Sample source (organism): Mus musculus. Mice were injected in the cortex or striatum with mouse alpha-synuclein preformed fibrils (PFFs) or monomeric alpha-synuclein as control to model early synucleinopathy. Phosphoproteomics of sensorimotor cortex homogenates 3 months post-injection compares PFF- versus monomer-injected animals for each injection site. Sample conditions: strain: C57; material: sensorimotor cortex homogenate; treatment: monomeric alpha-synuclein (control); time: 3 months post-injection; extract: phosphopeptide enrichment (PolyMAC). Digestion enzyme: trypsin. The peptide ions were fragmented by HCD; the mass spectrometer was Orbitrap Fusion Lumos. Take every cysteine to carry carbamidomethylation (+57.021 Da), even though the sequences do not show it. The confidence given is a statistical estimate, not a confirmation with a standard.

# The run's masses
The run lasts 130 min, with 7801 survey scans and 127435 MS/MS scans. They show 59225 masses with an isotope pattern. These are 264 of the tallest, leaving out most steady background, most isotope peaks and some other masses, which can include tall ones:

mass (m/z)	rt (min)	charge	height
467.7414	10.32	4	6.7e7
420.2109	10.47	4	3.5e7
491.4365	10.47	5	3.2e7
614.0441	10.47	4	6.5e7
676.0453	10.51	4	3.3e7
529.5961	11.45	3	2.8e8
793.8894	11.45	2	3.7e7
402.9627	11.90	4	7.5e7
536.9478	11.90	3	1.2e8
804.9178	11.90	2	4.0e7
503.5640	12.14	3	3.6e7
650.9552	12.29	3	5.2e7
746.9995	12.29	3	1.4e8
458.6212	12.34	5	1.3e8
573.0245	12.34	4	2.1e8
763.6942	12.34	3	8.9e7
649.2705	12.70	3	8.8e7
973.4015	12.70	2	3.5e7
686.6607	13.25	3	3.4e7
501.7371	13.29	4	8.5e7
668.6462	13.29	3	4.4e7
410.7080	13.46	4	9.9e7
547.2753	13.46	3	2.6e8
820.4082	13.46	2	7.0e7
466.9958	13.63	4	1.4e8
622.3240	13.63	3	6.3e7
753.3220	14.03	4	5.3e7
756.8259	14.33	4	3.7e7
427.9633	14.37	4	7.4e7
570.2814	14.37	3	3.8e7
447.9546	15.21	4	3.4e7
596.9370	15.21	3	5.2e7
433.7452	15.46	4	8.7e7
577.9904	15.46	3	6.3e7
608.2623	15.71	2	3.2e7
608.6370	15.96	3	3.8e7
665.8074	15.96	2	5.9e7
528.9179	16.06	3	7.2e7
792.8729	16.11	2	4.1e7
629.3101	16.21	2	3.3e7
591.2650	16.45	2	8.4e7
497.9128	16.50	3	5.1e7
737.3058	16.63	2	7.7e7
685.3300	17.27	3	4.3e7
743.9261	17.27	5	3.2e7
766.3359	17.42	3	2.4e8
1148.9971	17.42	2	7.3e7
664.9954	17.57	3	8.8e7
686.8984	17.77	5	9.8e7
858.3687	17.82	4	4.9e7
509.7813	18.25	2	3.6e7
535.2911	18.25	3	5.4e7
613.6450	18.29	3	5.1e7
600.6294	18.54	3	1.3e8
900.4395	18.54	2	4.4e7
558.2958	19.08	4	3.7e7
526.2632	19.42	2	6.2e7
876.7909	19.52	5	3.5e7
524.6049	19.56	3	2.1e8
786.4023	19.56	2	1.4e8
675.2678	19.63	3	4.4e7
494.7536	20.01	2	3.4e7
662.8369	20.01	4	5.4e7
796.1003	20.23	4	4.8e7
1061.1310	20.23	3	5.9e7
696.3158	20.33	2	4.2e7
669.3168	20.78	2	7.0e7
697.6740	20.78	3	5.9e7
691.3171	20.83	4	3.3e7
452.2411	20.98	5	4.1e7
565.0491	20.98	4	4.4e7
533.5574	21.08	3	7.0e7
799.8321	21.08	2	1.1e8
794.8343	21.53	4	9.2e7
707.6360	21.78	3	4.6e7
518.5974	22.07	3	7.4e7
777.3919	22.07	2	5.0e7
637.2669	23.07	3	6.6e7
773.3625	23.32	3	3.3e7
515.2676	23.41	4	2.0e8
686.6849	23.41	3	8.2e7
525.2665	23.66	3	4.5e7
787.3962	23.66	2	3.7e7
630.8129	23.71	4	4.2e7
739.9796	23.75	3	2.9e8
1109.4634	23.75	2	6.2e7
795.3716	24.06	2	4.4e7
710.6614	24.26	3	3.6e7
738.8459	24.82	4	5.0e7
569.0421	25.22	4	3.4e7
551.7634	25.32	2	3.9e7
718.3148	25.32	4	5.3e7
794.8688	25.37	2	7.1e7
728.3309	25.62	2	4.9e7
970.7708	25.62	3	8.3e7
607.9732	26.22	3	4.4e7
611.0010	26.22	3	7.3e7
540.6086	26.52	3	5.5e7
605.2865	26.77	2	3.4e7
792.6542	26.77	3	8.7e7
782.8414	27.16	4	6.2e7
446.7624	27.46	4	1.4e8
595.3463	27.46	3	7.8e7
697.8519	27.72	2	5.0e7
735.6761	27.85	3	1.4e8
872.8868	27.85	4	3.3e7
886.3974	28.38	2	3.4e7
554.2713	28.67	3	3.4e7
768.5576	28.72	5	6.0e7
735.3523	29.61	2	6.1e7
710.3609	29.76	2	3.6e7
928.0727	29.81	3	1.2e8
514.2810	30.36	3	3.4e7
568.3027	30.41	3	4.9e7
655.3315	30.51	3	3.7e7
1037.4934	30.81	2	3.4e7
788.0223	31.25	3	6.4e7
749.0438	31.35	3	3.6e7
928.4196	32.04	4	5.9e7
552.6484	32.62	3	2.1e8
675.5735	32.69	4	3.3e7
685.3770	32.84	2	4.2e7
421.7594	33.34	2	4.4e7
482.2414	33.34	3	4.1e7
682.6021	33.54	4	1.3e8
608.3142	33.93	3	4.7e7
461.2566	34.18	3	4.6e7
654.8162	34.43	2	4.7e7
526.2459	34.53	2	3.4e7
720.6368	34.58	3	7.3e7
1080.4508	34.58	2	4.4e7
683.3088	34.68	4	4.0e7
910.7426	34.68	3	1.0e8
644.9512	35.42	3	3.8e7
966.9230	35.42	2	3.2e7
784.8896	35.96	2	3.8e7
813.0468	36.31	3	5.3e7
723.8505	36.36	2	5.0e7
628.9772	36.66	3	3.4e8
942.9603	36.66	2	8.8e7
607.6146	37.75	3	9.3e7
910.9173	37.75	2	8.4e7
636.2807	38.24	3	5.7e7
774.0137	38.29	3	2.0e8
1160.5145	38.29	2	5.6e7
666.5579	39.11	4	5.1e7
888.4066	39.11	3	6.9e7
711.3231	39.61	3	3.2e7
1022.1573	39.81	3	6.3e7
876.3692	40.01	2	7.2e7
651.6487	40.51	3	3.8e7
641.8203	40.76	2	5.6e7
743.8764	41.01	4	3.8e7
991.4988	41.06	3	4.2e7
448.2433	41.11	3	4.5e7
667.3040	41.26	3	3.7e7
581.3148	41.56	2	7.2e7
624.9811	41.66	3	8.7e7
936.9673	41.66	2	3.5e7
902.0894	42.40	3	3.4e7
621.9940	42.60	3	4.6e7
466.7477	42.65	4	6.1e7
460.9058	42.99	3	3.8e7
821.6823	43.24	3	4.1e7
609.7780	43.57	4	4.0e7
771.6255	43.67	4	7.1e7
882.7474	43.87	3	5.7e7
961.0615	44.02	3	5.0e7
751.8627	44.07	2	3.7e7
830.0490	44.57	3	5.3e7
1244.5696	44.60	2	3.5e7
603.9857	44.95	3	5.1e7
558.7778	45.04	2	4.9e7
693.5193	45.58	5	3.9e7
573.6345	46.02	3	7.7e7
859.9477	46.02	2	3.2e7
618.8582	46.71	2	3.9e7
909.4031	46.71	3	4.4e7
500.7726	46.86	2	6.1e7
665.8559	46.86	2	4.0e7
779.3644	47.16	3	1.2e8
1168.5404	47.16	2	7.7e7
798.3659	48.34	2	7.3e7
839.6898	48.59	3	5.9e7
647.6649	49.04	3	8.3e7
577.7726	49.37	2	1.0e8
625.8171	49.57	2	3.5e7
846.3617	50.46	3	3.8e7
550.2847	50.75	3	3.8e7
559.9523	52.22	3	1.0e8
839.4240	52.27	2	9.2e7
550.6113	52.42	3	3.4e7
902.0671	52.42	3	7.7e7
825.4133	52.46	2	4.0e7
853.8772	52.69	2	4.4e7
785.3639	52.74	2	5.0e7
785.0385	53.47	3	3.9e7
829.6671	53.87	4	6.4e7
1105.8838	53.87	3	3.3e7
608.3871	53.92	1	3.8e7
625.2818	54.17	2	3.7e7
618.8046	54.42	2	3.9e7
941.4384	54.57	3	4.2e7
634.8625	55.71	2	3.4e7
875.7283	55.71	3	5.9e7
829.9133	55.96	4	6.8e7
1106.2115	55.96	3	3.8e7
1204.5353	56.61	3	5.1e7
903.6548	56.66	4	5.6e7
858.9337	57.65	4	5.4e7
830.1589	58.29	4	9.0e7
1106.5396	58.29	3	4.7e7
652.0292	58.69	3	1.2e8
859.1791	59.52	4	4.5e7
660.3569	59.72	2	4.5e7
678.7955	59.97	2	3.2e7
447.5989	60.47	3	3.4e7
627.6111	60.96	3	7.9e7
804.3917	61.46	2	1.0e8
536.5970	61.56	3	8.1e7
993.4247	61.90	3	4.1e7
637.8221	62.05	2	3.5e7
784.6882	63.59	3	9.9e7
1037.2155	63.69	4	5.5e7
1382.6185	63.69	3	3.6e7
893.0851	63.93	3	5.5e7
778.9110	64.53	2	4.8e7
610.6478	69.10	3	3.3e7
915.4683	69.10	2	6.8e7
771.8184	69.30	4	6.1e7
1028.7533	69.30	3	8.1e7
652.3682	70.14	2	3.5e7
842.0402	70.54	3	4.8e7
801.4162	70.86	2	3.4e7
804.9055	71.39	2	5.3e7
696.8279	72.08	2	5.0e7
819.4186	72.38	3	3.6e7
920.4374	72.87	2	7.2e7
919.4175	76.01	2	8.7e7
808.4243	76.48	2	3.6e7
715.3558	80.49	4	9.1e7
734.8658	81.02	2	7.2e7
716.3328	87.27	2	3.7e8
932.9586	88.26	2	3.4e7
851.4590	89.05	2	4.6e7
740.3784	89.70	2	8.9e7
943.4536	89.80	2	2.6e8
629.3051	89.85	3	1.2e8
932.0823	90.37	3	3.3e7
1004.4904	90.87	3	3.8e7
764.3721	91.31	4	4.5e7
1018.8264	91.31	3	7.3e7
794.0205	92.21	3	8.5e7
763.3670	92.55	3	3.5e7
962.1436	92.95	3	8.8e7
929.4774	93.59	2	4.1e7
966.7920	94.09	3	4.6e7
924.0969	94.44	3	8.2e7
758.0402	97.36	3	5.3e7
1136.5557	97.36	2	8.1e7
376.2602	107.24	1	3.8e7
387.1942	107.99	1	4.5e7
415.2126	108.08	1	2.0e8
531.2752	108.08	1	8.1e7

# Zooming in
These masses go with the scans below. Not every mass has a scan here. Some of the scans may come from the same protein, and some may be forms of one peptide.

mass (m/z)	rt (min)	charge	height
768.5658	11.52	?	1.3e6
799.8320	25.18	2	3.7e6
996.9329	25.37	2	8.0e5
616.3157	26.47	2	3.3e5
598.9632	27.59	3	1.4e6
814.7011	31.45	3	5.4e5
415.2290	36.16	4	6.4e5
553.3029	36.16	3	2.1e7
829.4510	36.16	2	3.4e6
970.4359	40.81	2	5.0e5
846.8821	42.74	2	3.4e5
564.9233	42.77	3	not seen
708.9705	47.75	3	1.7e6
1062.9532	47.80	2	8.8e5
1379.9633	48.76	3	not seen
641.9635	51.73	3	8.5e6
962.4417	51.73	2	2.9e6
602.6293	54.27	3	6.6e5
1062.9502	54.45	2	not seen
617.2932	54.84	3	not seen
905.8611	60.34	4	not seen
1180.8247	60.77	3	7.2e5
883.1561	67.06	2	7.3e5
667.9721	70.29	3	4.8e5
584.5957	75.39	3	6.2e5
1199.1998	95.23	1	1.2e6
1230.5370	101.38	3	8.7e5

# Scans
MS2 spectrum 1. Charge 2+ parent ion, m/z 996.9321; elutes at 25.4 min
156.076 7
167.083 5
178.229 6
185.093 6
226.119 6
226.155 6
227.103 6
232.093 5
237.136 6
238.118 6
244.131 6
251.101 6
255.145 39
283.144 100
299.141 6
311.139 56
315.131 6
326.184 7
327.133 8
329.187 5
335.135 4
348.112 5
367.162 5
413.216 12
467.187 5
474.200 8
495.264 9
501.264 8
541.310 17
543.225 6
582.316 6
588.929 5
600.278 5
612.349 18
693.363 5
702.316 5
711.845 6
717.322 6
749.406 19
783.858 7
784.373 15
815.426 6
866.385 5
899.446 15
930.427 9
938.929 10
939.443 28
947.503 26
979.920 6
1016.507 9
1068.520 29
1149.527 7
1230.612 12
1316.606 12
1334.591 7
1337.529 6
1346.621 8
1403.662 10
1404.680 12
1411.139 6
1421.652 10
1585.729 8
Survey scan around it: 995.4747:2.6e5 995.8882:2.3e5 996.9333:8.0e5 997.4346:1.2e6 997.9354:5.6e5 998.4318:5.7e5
Proposed peptides:
#1 FYYSSGSSS[Phospho]PTHAKSAHV, low, 50%
#2 FYYS[Phospho]SGSSSPTHAKSAHV, very low, 15%
#3 FYYSSGS[Phospho]SSPTHAKSAHV, very low, 10%
#4 FYYSSGSS[Phospho]SPTHAKSAHV, very low, 10%
The site of the modification is ambiguous.
Fragment assignments (top candidate): a2 283.144, b2 311.139, y2 255.145, y9 947.503, y7 749.406, y6 612.349, y5 541.310, y4 413.216, int(YY) 327.133, b3 474.200, y3 326.184, int(YS) 251.101, y2-H2O 237.136, b4-H2O 543.225, int(YY-CO) 299.141, int(SSG) 232.093

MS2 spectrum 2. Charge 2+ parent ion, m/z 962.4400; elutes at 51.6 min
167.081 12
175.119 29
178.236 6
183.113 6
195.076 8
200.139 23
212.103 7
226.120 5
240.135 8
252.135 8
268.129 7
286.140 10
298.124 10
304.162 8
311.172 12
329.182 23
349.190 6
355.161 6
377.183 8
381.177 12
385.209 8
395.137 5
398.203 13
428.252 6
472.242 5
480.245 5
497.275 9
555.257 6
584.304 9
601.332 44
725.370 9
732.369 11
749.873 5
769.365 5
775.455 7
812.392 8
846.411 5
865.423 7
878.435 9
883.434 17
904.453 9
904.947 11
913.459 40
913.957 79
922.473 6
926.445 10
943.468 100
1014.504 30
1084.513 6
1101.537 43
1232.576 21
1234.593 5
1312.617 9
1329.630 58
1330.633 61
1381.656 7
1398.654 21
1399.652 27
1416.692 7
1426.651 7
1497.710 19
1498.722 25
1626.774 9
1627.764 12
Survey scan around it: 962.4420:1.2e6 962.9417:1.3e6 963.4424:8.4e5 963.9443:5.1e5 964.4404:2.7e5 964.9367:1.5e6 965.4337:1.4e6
Proposed peptides:
#1 AKEVS[Phospho]PMSAPNMPSIER, very high, 99%
Fragment assignments: y8 943.468, parent-H3PO4++ iso1 913.957, y12 iso1 1330.633, y12 1329.630, y5 601.332, y10 1101.537, parent-H3PO4++ 913.459, y9 1014.504, y1 175.119, y13-H3PO4 iso1 1399.652, y14-H3PO4 iso1 1498.722, b2 200.139, b3 329.182, y13-H3PO4 1398.654, y11 1232.576, y14-H3PO4 1497.710, b9-H3PO4 883.434, b3-H2O 311.172, y15-H3PO4 iso1 1627.764, y6 732.369, y8-NH3 926.445, y5-NH3 584.304, b5-H3PO4 497.275, y15-H3PO4 1626.774, b7-H3PO4 725.370, b8-H3PO4 812.392, y2 304.162, int(PN) 212.103, b4 428.252, y10-NH3 1084.513, b2-NH3 183.113, y7 846.411, y8++ 472.242

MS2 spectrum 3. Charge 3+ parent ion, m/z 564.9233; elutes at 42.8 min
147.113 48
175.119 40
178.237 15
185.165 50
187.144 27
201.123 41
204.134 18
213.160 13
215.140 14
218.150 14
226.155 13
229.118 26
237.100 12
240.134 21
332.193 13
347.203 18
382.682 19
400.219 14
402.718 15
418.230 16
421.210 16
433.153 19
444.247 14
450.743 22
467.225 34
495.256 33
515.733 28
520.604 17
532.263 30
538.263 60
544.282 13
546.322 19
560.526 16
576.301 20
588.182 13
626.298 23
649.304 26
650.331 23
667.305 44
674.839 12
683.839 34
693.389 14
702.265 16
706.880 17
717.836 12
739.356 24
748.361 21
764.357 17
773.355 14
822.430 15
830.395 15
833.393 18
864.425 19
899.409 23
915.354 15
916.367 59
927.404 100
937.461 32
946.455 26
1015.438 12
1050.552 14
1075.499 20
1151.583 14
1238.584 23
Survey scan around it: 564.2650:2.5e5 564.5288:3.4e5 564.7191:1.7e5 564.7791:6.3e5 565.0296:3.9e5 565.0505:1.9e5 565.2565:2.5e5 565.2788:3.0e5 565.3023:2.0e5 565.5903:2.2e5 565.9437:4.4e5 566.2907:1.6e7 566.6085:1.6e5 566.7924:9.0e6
Proposed peptides:
#1 VEKYEIS[Phospho]PEAYER, very high, 99%
Fragment assignments: y4 538.263, y5 667.305, a2 201.123, y1 175.119, y11-H3PO4++ 683.839, y3 467.225, parent-H3PO4+++ 532.263, b2 229.118, y8-H3PO4 946.455, y12-H3PO4++ 748.361, y9-H3PO4 1075.499, y6++ 382.682, y6 764.357, int(EKY) 421.210

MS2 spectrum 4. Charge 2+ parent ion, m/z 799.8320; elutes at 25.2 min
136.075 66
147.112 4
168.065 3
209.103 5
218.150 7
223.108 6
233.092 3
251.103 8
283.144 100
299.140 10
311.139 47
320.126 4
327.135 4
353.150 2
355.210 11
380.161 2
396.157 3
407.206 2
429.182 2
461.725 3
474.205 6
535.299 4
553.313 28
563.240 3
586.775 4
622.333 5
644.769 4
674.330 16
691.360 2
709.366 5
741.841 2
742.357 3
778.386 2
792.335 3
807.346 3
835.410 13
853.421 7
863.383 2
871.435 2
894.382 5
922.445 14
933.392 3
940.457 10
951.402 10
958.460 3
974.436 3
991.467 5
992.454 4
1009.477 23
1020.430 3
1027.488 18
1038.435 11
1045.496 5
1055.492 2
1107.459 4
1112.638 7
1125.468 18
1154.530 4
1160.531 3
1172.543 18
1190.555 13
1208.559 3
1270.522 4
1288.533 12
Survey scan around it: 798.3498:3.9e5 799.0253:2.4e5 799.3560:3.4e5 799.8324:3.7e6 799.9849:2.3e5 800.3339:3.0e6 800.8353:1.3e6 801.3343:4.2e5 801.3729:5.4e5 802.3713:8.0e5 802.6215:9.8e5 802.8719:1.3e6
Proposed peptides:
#1 FYYSSGSSS[Phospho]PTHAK, high, 95%
Fragment assignments: a2 283.144, immonium Y 136.075, b2 311.139, y5 553.313, y11 1125.468, y11-H3PO4 1027.488, y12-H3PO4 1190.555, y12 1288.533, y10 1038.435, y3 355.210, int(YY-CO) 299.140, y9 951.402, y10-H3PO4 940.457, int(YS) 251.103, y9-H3PO4 853.421, y2 218.150, int(YS-CO) 223.108, b3 474.205, y7-H3PO4 709.366, y6-H3PO4 622.333, y8 894.382, y11-H2O 1107.459, y5-H2O 535.299, y12-H2O 1270.522, y12++ 644.769, y1 147.112, int(YY) 327.135, int(YS-H2O) 233.092, y9-H2O 933.392, y7 807.346, y11++ 563.240, y10-H2O 1020.430, b7 792.335, int(PTHA) 407.206

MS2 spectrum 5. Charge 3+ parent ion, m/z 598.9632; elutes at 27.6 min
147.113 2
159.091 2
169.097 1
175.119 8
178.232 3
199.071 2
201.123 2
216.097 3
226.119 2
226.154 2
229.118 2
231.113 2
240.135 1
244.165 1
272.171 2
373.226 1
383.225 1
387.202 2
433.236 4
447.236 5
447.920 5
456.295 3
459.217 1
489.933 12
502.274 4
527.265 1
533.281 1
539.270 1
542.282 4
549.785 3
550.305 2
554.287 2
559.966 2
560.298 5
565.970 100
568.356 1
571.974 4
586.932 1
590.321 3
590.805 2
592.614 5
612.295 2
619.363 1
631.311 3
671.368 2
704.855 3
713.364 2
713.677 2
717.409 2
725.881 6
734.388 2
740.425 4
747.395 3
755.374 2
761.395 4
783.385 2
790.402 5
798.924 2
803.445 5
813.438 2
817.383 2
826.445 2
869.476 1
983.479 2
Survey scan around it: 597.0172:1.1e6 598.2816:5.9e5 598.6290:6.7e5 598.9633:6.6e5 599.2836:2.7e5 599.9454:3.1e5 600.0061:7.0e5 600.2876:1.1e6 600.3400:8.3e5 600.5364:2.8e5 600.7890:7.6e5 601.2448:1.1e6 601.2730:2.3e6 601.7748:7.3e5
Proposed peptides:
#1 VEGS[Phospho]PRREPSYPALR selected as M+1, very high, 99%
Fragment assignments: parent-H3PO4+++ 565.970, y1 175.119, b8-H3PO4++ 447.236, y7 803.445, b14-H3PO4++ 761.395, y4 456.295, b13-H3PO4++ 704.855, y14-H3PO4++ 798.924, y13-H3PO4++ 734.388, a2 201.123, y11++ 671.368, b2 229.118, y13++ 783.385, int(PA) 169.097, y5 619.363, b10-H3PO4++ 539.270

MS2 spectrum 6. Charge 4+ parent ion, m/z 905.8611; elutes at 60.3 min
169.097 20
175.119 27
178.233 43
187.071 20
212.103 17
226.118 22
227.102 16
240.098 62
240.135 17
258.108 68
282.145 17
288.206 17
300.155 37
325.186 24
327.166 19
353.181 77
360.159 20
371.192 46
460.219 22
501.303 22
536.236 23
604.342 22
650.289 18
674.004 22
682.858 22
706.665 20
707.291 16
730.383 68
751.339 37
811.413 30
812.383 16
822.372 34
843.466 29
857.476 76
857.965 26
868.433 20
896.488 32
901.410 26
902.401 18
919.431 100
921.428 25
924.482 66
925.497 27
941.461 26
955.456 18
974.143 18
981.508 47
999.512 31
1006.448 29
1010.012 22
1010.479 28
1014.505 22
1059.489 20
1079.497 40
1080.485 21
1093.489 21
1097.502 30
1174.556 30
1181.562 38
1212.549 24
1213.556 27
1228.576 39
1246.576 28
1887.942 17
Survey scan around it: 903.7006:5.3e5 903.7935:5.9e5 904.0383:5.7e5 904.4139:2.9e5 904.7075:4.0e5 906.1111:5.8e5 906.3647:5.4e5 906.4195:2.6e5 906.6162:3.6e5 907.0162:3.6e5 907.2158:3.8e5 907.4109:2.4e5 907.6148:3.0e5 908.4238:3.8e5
Proposed peptides:
#1 EGILADCEKETCS[Phospho]PVS[Phospho]EGEEFSSPATNTCGAK, low, 55%
#2 EGILADCEKET[Phospho]CS[Phospho]PVSEGEEFSSPATNTCGAK, very low, 15%
#3 EGIALDCEKETCS[Phospho]PVS[Phospho]EGEEFSSPATNTCGAK, very low, 10%
#4 something unlisted, very low, 20%
Fragment assignments (top candidate): y9 919.431, y7 751.339, b3 300.155, y8 822.372, y10 1006.448, b11 1246.576, y9-H2O 901.410, y9++ 460.219, y11 1093.489, b2 187.071, y6 650.289, y9-NH3 902.401, b3-H2O 282.145

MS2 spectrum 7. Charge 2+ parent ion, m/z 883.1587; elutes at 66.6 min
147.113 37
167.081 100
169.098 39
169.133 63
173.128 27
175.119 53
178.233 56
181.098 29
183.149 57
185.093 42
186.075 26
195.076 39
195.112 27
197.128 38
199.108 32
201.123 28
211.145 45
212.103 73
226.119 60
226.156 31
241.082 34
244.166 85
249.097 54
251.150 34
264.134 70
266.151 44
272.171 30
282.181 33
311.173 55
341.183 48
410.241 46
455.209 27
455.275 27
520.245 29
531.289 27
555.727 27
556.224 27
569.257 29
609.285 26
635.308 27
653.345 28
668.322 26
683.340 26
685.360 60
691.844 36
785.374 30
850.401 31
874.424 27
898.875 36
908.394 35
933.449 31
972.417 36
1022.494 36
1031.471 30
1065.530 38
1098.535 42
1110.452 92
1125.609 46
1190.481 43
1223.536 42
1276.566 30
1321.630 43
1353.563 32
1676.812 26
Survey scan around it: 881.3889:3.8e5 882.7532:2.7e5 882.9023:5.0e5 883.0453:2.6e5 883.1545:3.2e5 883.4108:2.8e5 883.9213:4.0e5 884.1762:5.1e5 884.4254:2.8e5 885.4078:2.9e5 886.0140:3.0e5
Proposed peptides: not identified

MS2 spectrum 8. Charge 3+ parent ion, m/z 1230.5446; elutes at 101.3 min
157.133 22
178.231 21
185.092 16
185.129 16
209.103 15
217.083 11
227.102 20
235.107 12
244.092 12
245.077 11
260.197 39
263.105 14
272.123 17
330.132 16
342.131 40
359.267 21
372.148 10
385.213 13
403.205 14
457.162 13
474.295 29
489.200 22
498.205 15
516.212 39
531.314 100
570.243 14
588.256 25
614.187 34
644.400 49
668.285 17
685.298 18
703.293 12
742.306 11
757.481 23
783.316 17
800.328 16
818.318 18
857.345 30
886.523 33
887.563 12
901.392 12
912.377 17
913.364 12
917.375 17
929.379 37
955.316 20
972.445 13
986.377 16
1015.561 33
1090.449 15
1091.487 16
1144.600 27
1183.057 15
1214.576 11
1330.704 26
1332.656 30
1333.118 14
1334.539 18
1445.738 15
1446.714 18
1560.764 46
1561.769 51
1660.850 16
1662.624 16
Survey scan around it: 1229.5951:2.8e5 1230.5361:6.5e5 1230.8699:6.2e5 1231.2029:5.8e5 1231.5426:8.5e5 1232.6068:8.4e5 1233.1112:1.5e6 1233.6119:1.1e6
Proposed peptides:
#1 ALENGEADEPSFS[Phospho]DPEDFVDDVSEEELLGDVLK, low, 50%
#2 ALENGEADEPS[Phospho]FSDPEDFVDDVSEEELLGDVLK, very low, 35%
The site of the modification is ambiguous.
Fragment assignments (top candidate): y5 531.314, y14 iso1 1561.769, y6 644.400, y14 1560.764, int(DEP) 342.131, y2 260.197, b9 929.379, int(PSFS[Phospho]D) 614.187, y9 1015.561, y8 886.523, y4 474.295, y10 1144.600, y12 1330.704, y7 757.481, int(PEDF) 489.200, a2 157.133, y3 359.267, int(EP) 227.102, b7-NH3 668.285, b8-NH3 783.316, int(GDV) 272.123, int(PS) 185.092, int(VDD) 330.132, b2 185.129, b8 800.328, y13 1445.738, int(DF) 263.105, int(SF) 235.107, a9 901.392, int(PEDFVD) 703.293, int(EN) 244.092, int(SE) 217.083, int(DE) 245.077

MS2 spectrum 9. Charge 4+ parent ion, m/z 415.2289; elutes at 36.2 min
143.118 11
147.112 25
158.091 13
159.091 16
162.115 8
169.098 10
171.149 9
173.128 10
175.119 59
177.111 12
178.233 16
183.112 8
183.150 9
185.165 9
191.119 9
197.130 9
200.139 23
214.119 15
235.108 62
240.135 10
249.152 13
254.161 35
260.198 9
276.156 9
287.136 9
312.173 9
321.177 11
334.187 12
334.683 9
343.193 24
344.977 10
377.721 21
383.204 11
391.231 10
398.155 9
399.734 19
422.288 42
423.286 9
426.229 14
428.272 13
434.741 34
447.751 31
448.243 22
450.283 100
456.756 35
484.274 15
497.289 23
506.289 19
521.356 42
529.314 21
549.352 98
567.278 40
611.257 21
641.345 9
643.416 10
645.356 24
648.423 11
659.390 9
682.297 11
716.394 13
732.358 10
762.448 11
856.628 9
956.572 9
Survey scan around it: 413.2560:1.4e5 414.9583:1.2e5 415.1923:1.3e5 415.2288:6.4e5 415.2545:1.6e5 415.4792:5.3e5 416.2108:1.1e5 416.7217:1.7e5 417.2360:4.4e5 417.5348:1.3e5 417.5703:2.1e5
Proposed peptides:
#1 RPPVVVNLSTS[Phospho]PRR, high, 90%
Fragment assignments: b4 450.283, b5 549.352, y1 175.119, a4 422.288, a5 521.356, b2 254.161, y8-H3PO4++ 456.756, y6-H3PO4++ 343.193, y4-H3PO4 497.289, y9-H3PO4++ 506.289, y7-H3PO4++ 399.734, y3 428.272, y1-NH3 158.091, y4-H3PO4++ 249.152, b3-NH3 334.187, b6 648.423

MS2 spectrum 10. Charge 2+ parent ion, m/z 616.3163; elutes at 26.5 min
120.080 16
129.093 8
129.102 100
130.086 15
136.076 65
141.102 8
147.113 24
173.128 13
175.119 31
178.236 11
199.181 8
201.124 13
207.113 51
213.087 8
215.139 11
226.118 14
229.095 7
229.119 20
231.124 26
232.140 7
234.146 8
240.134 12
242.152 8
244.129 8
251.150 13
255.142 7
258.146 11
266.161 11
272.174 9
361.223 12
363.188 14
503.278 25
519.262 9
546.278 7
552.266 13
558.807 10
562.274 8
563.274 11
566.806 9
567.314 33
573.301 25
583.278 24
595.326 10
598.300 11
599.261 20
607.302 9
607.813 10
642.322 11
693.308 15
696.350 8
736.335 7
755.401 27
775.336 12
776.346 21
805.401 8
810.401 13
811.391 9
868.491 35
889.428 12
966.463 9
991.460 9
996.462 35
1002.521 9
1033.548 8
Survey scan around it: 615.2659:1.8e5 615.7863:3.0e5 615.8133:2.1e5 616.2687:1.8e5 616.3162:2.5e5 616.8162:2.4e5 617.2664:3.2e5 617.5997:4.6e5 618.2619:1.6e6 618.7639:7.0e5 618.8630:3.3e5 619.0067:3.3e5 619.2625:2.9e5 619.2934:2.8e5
Proposed peptides:
#1 KHLLS[Phospho]PDVSR, very high, 99%
Fragment assignments: y8-H3PO4 868.491, y1 175.119, y7-H3PO4 755.401, y9-H3PO4++ 503.278, y5 573.301, y9++ 552.266, y3 361.223, b2 266.161, y6-H3PO4 642.322, y8 966.463, parent-H2O++ 607.302

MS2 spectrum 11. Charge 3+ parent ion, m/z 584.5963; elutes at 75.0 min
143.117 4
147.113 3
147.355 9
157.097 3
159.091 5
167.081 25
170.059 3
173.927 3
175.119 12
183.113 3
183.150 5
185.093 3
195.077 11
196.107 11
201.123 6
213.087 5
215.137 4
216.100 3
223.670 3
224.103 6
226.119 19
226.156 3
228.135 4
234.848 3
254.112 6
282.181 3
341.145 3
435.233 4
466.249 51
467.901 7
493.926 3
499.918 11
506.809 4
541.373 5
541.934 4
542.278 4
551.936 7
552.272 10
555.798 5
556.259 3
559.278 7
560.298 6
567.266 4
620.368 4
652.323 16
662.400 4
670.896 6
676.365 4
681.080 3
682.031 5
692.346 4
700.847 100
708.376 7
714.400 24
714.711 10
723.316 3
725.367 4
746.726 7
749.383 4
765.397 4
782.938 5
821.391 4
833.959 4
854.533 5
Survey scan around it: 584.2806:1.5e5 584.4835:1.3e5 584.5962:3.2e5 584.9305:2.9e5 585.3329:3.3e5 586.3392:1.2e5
Proposed peptides:
#1 SS[Phospho]PPWADWGPRPYR, moderate, 70%
#2 S[Phospho]SPPWADWGPRPYR, very low, 25%
The site of the modification is ambiguous.
Fragment assignments (top candidate): y11++ 700.847, y7++ 466.249, y10++ 652.323, y1 175.119, y12+++ 499.918, parent-H3PO4+++ iso1 552.272, parent-H3PO4+++ 551.936, y9++ 559.278, b3-H3PO4 254.112, immonium W 159.091, y12++ 749.383, y11-NH3++ 692.346, y3 435.233, b7-H3PO4 723.316

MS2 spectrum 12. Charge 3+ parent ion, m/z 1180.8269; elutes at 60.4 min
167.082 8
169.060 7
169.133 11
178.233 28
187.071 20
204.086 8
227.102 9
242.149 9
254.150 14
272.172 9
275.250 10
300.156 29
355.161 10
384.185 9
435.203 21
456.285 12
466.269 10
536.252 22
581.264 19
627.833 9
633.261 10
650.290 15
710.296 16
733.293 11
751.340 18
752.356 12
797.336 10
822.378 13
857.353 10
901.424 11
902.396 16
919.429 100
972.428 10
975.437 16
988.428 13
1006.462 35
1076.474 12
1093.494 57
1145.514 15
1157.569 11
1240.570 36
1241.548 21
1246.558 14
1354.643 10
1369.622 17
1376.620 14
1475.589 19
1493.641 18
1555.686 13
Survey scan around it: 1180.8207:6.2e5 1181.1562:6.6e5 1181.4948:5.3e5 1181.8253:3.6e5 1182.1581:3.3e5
Proposed peptides:
#1 EGILADCEKETCSPVS[Phospho]EGEEFSSPATNTCGAK, low, 60%
#2 EGILADCEKETCS[Phospho]PVSEGEEFSSPATNTCGAK, very low, 35%
The site of the modification is ambiguous.
Fragment assignments (top candidate): y9 919.429, y11 1093.494, y12 1240.570, y10 1006.462, b3 300.156, y5 536.252, y4 435.203, b2 187.071, y7 751.340, b13 1493.641, y13 1369.622, y9-NH3 902.396, y19-H3PO4++ 975.437, b10 1145.514, y6 650.290, b11 1246.558, y8 822.378, y15 1555.686, y11-NH3 1076.474, y9-H2O 901.424, y6-NH3 633.261, b5-H2O 466.269, int(PATN) 384.185, b2-H2O 169.060

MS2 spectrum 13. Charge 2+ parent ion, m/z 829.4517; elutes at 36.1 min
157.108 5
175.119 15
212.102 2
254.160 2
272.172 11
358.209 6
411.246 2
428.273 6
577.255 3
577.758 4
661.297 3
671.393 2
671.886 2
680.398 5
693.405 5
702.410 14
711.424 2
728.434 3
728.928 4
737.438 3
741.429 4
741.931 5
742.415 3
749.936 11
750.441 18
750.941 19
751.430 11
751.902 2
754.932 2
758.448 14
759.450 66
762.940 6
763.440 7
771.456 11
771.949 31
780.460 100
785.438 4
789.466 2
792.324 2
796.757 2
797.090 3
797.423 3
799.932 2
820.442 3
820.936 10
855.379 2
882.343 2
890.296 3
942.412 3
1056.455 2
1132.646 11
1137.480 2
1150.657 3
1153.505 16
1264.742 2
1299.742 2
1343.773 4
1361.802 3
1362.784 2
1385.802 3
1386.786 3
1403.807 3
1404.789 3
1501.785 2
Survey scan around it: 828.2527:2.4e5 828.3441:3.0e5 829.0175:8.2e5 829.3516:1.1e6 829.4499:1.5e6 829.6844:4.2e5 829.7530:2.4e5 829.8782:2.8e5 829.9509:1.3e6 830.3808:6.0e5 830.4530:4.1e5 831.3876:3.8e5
The same neutral mass as scan 9, at another charge and at about the same time. The peaks in common include that scan's b2, y1 and y3.
Proposed peptides:
#1 RPPVVVNLSTS[Phospho]PRR, moderate, 70%
#2 RPPVVVNLS[Phospho]TSPRR, very low, 15%
#3 RPPVVVNLST[Phospho]SPRR, very low, 5%
The site of the modification is ambiguous.
Fragment assignments (top candidate): parent-H3PO4++ 780.460, y1 175.119, y13-H3PO4++ 702.410, b11-H3PO4 1132.646, parent-NH3++ 820.936, y3 428.273, b13-H3PO4++ 693.405, y1-H2O 157.108, b13-H3PO4 1385.802, parent-H2O++ 820.442, y4-H2O 577.255, y13-H3PO4 1403.807, b2 254.160, y13 1501.785, y3-NH3 411.246

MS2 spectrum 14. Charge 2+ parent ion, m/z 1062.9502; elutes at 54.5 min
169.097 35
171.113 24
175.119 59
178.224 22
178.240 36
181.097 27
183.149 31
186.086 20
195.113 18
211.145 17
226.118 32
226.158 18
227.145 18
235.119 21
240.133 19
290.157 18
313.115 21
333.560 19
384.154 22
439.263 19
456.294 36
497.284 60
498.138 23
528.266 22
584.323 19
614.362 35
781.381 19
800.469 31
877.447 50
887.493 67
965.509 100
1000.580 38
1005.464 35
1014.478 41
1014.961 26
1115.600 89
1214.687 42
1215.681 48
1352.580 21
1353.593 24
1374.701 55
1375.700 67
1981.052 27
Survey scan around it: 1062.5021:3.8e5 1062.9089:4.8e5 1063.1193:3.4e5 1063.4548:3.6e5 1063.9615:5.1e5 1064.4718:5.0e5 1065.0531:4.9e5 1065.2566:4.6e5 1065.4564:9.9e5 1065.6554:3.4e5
Proposed peptides:
#1 DS[Phospho]SDEHCVDISSVGTPLAR, low, 55%
#2 DSS[Phospho]DEHCVDISSVGTPLAR, low, 45%
The site of the modification is ambiguous.
Fragment assignments (top candidate): y11 1115.600, y13 iso1 1375.700, y9 887.493, y1 175.119, y13 1374.701, y12 iso1 1215.681, y12 1214.687, y10 1000.580, y4 456.294, y6 614.362, y8 800.469, y4-NH3 439.263

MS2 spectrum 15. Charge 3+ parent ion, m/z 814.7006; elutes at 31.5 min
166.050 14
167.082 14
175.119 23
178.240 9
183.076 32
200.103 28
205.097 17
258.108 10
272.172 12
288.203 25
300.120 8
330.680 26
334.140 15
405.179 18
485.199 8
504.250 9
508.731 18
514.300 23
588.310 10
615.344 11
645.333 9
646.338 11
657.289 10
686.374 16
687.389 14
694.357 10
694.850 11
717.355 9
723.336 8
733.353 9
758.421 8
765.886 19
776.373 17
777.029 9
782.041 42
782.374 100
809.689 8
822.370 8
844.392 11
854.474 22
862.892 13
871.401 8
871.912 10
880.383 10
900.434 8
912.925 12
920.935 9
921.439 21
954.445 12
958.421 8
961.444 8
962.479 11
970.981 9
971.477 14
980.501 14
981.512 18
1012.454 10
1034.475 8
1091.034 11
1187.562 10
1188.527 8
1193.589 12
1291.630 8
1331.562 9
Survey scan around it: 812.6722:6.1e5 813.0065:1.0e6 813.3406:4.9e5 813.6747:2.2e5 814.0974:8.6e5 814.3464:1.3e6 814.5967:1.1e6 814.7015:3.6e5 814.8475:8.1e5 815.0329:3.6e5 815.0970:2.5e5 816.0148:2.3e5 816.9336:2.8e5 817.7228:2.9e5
Proposed peptides:
#1 FGEAVVVGRPGSGDGDS[Phospho]DQSRNR, moderate, 75%
#2 FGEAVVVGRPGSGDGDSDQS[Phospho]RNR, very low, 10%
#3 FGEAVVVGRPGS[Phospho]GDGDSDQSRNR, very low, 10%
The site of the modification is ambiguous.
Fragment assignments (top candidate): parent-H3PO4+++ iso1 782.374, parent-H3PO4+++ 782.041, y5++ 330.680, y1 175.119, y9-H3PO4++ 508.731, b4 405.179, b2 205.097, b3 334.140, int(GEA) 258.108, y18-H3PO4++ 920.935, b5 504.250, y17-H3PO4++ 871.401

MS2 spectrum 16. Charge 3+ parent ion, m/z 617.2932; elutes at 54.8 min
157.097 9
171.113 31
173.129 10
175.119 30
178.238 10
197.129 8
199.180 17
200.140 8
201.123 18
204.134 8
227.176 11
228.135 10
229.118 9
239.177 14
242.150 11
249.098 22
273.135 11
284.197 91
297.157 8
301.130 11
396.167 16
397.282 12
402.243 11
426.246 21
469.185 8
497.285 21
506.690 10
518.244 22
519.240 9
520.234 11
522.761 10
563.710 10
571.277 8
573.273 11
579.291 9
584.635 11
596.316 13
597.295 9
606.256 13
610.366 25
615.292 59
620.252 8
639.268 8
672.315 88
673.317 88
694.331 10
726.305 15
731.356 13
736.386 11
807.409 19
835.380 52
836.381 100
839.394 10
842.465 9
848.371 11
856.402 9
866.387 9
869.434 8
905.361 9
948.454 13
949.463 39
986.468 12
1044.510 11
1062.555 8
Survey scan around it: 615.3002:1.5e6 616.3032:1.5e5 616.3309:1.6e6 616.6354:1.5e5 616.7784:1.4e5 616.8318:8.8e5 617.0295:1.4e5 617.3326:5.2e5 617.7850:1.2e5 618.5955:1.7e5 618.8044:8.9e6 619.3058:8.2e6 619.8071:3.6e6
Proposed peptides:
#1 HYSRS[Phospho]WDNILAPGPR selected as M+1, moderate, 65%
#2 HYS[Phospho]RSWDNILAPGPR selected as M+1, very low, 30%
The site of the modification is ambiguous.
Fragment assignments (top candidate): y1 175.119, y6 610.366, y4 426.246, y5 497.285, y14-H3PO4++ 807.409, y12++ 731.356, b2 301.130, a2 273.135, b8++ 563.710, b7++ 506.690, y14++ 856.402, b9++ 620.252

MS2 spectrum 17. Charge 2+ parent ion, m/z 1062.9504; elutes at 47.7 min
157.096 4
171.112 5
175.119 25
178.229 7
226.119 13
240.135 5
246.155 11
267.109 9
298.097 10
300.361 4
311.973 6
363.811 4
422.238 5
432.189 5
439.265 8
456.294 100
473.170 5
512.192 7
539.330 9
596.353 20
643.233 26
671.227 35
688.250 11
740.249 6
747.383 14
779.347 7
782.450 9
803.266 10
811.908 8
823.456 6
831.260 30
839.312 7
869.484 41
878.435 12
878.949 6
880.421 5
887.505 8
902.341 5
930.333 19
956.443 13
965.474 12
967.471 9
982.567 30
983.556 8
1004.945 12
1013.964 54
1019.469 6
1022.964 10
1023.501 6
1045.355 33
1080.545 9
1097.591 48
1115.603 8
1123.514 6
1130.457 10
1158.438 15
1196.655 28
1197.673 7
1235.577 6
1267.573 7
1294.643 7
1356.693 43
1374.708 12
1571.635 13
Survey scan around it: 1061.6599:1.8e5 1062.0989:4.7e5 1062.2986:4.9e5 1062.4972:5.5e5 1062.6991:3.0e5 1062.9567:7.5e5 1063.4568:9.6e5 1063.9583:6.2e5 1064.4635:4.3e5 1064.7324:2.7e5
Proposed peptides:
#1 DSSDEHCVDISSVGT[Phospho]PLAR, very high, 98%
Fragment assignments: y4 456.294, parent-H3PO4++ 1013.964, y11-H3PO4 1097.591, y13-H3PO4 1356.693, y9-H3PO4 869.484, b6 671.227, b9 1045.355, y10-H3PO4 982.567, b7 831.260, y12-H3PO4 1196.655, a6 643.233, y1 175.119, y6-H3PO4 596.353, b8 930.333, b10 1158.438, y14-H3PO4++ 747.383, b15-H3PO4 1571.635, y18-H3PO4++ 956.443, y2 246.155, int(HC) 298.097, a7 803.266, y5-H3PO4 539.330, int(EH) 267.109, y10 1080.545, y8-H3PO4 782.450, y9 967.471, y4-NH3 439.265, y15-H3PO4++ 811.908, int(HCVD) 512.192, y12 1294.643, y8 880.421, int(VG) 157.096

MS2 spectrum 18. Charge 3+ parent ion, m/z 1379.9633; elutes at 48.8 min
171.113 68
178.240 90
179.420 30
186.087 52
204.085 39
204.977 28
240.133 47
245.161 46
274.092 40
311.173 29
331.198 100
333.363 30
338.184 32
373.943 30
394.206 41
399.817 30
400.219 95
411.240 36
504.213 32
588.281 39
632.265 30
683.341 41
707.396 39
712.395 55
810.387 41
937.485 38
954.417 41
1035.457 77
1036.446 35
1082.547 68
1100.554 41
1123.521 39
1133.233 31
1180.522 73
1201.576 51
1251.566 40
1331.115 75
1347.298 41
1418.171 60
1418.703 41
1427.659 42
Proposed peptides: none found

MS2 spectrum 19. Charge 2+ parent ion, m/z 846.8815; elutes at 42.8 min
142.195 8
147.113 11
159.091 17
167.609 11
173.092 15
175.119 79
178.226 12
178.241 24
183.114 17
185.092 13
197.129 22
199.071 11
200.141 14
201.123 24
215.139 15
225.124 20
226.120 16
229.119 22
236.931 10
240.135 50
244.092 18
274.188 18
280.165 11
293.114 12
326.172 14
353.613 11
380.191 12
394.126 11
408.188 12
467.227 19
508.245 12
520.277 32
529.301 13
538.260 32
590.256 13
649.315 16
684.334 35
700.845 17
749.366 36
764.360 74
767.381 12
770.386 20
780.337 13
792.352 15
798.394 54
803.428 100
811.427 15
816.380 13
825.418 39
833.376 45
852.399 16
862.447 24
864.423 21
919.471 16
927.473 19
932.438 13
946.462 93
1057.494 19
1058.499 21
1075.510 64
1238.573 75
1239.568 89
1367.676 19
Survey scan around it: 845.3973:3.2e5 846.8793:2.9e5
Same neutral mass as scan 3, at another charge and at about the same time. Shared peaks include scan 3's b2, y1, y3, y4 and y6.
Proposed peptides:
#1 VEKYEIS[Phospho]PEAYER, very high, 99%
Fragment assignments: y8-H3PO4 946.462, y10-H3PO4 iso1 1239.568, y1 175.119, y10-H3PO4 1238.573, y6 764.360, y9-H3PO4 1075.510, y7-H3PO4 833.376, b4 520.277, y4 538.260, a2 201.123, b2 229.119, y3 467.227, b5 649.315

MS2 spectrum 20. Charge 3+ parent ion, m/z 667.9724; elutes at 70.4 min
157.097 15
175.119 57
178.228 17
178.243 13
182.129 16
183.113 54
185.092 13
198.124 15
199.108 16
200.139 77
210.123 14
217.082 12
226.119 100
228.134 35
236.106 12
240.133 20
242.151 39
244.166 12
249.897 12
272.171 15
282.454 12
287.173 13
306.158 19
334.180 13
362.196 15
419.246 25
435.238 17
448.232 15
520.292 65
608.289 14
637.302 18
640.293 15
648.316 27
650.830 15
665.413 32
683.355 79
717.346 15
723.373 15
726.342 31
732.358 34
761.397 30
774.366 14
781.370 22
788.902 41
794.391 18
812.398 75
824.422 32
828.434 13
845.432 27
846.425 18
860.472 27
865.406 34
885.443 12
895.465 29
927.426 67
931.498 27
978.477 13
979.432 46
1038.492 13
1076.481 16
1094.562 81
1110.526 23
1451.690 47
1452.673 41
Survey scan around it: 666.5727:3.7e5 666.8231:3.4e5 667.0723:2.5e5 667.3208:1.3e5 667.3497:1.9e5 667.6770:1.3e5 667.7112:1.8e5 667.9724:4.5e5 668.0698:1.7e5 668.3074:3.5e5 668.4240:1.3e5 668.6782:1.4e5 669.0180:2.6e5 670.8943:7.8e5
Proposed peptides:
#1 QVPQPSSAS[Phospho]LDEYTLMR, very low, 35%
#2 QVPQPSS[Phospho]ASLDEYTLMR, very low, 30%
#3 QVPQPS[Phospho]SASLDEYTLMR, very low, 30%
The site of the modification is ambiguous.
Fragment assignments (top candidate): y5 683.355, a2 200.139, y6 812.398, y7 927.426, y4 520.292, y1 175.119, y13-H3PO4 1451.690, b2 228.134, y13-H3PO4++ 726.342, y3 419.246, y2 306.158, y6-H2O 794.391, b4-H2O 435.238, y3++ 210.123

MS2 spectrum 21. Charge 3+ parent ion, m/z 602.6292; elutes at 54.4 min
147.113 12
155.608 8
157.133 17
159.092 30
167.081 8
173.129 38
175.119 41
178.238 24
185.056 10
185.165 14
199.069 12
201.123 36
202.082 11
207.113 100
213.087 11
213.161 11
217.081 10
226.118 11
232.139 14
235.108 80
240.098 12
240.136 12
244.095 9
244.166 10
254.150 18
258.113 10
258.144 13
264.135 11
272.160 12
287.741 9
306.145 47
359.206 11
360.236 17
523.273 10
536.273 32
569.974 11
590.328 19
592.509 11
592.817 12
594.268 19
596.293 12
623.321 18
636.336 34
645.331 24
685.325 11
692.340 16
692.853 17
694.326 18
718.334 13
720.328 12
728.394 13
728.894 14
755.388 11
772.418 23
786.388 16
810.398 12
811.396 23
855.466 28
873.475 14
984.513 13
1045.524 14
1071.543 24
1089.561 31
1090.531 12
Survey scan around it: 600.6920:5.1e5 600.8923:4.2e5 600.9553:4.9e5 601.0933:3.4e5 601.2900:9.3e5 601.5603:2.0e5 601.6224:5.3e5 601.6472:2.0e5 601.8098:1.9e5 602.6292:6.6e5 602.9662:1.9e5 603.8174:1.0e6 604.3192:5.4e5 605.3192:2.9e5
Proposed peptides:
#1 YAALSLSETS[Phospho]LTEKGR, high, 85%
#2 YAALSLSET[Phospho]SLTEKGR, very low, 10%
The site of the modification is ambiguous.
Fragment assignments (top candidate): a2 207.113, b2 235.108, b3 306.145, y1 175.119, y10-H3PO4 1089.561, y12-H3PO4++ 645.331, y5 590.328, y10++ 594.268, y12++ 694.326, int(ALS-H2O) 254.150, y3 360.236, y14++ 786.388, y8-H3PO4 873.475, y2 232.139, int(ALS) 272.160, parent-H3PO4+++ 569.974, y12-H2O++ 685.325

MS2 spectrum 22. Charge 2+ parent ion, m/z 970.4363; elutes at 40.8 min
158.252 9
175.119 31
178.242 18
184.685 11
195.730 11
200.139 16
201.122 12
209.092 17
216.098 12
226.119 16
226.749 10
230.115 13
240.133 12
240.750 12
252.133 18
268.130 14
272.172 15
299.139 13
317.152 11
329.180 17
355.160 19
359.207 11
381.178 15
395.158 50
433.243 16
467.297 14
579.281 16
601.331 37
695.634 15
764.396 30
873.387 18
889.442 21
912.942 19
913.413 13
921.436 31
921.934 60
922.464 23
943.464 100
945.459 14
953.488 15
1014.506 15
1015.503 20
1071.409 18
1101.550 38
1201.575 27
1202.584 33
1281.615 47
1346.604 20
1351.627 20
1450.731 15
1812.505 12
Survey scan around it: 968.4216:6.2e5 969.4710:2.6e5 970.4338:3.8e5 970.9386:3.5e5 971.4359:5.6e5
Relative to scan 2, the neutral mass is about 15.99 Da heavier. The peaks in common include that scan's b2, b3, y1, y5, y8, y9 and y10.
Proposed peptides:
#1 AKEVS[Phospho]PM[Oxidation]SAPNMPSIER, high, 85%
#2 something unlisted, very low, 15%
Fragment assignments: y8 943.464, parent-H3PO4++ iso1 921.934, y10 1101.550, y5 601.331, parent-H3PO4++ 921.436, y1 175.119, b3 329.180, b2 200.139, y9 1014.506

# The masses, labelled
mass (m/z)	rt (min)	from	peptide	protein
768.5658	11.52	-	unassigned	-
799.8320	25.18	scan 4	FYYSSGSSS[Phospho]PTHAK	Cldn11
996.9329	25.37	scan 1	FYYSSGSSS[Phospho]PTHAKSAHV (site uncertain)	Cldn11
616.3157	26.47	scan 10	KHLLS[Phospho]PDVSR	Cacna1e
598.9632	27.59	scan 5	VEGS[Phospho]PRREPSYPALR selected as M+1	Ajm1
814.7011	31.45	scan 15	FGEAVVVGRPGSGDGDS[Phospho]DQSRNR (site uncertain)	Cacna1e
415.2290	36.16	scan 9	RPPVVVNLSTS[Phospho]PRR	Ajm1
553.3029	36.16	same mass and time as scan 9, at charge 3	RPPVVVNLSTS[Phospho]PRR	Ajm1
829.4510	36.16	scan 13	RPPVVVNLSTS[Phospho]PRR (site uncertain)	Ajm1
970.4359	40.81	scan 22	AKEVS[Phospho]PM[Oxidation]SAPNMPSIER	Cacna1e
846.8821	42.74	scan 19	VEKYEIS[Phospho]PEAYER	Tbcb
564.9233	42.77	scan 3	VEKYEIS[Phospho]PEAYER	Tbcb
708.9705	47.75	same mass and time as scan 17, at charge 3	DSSDEHCVDISSVGT[Phospho]PLAR	Cacna1e
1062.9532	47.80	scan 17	DSSDEHCVDISSVGT[Phospho]PLAR	Cacna1e
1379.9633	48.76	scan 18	unassigned	-
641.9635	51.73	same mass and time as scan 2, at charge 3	AKEVS[Phospho]PMSAPNMPSIER	Cacna1e
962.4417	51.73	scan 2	AKEVS[Phospho]PMSAPNMPSIER	Cacna1e
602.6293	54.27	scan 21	YAALSLSETS[Phospho]LTEKGR (site uncertain)	Ajm1
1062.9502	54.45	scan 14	DS[Phospho]SDEHCVDISSVGTPLAR (site uncertain)	Cacna1e
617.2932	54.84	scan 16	HYSRS[Phospho]WDNILAPGPR selected as M+1 (site uncertain)	Ajm1
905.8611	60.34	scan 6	EGILADCEKETCS[Phospho]PVS[Phospho]EGEEFSSPATNTCGAK (uncertain)	Slc7a14, if the peptide is right
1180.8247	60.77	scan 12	EGILADCEKETCSPVS[Phospho]EGEEFSSPATNTCGAK (site uncertain)	Slc7a14
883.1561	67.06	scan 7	unassigned	-
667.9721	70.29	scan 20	QVPQPSSAS[Phospho]LDEYTLMR (site uncertain)	Irs2
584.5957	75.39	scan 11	SS[Phospho]PPWADWGPRPYR (site uncertain)	Ajm1
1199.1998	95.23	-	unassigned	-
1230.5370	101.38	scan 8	ALENGEADEPSFS[Phospho]DPEDFVDDVSEEELLGDVLK (site uncertain)	Eif3b

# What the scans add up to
- Scans 1 and 4: 2 peptides of Claudin-11 (Cldn11, Q60771). These scans cover residues 190-207 of its 207 residues.
- Scans 2, 10, 14, 15, 17 and 22: 4 peptides of Voltage-dependent R-type calcium channel subunit alpha-1E (Cacna1e, Q61290). These scans cover residues 4-26, 427-445, 733-749 and 2050-2059 of its 2272 residues.
- Scans 5, 9, 11, 13, 16 and 21: 5 peptides of Apical junction component 1 homolog (Ajm1, A2AJA9). These scans cover residues 126-140, 397-410, 444-458 and 489-518 of its 974 residues.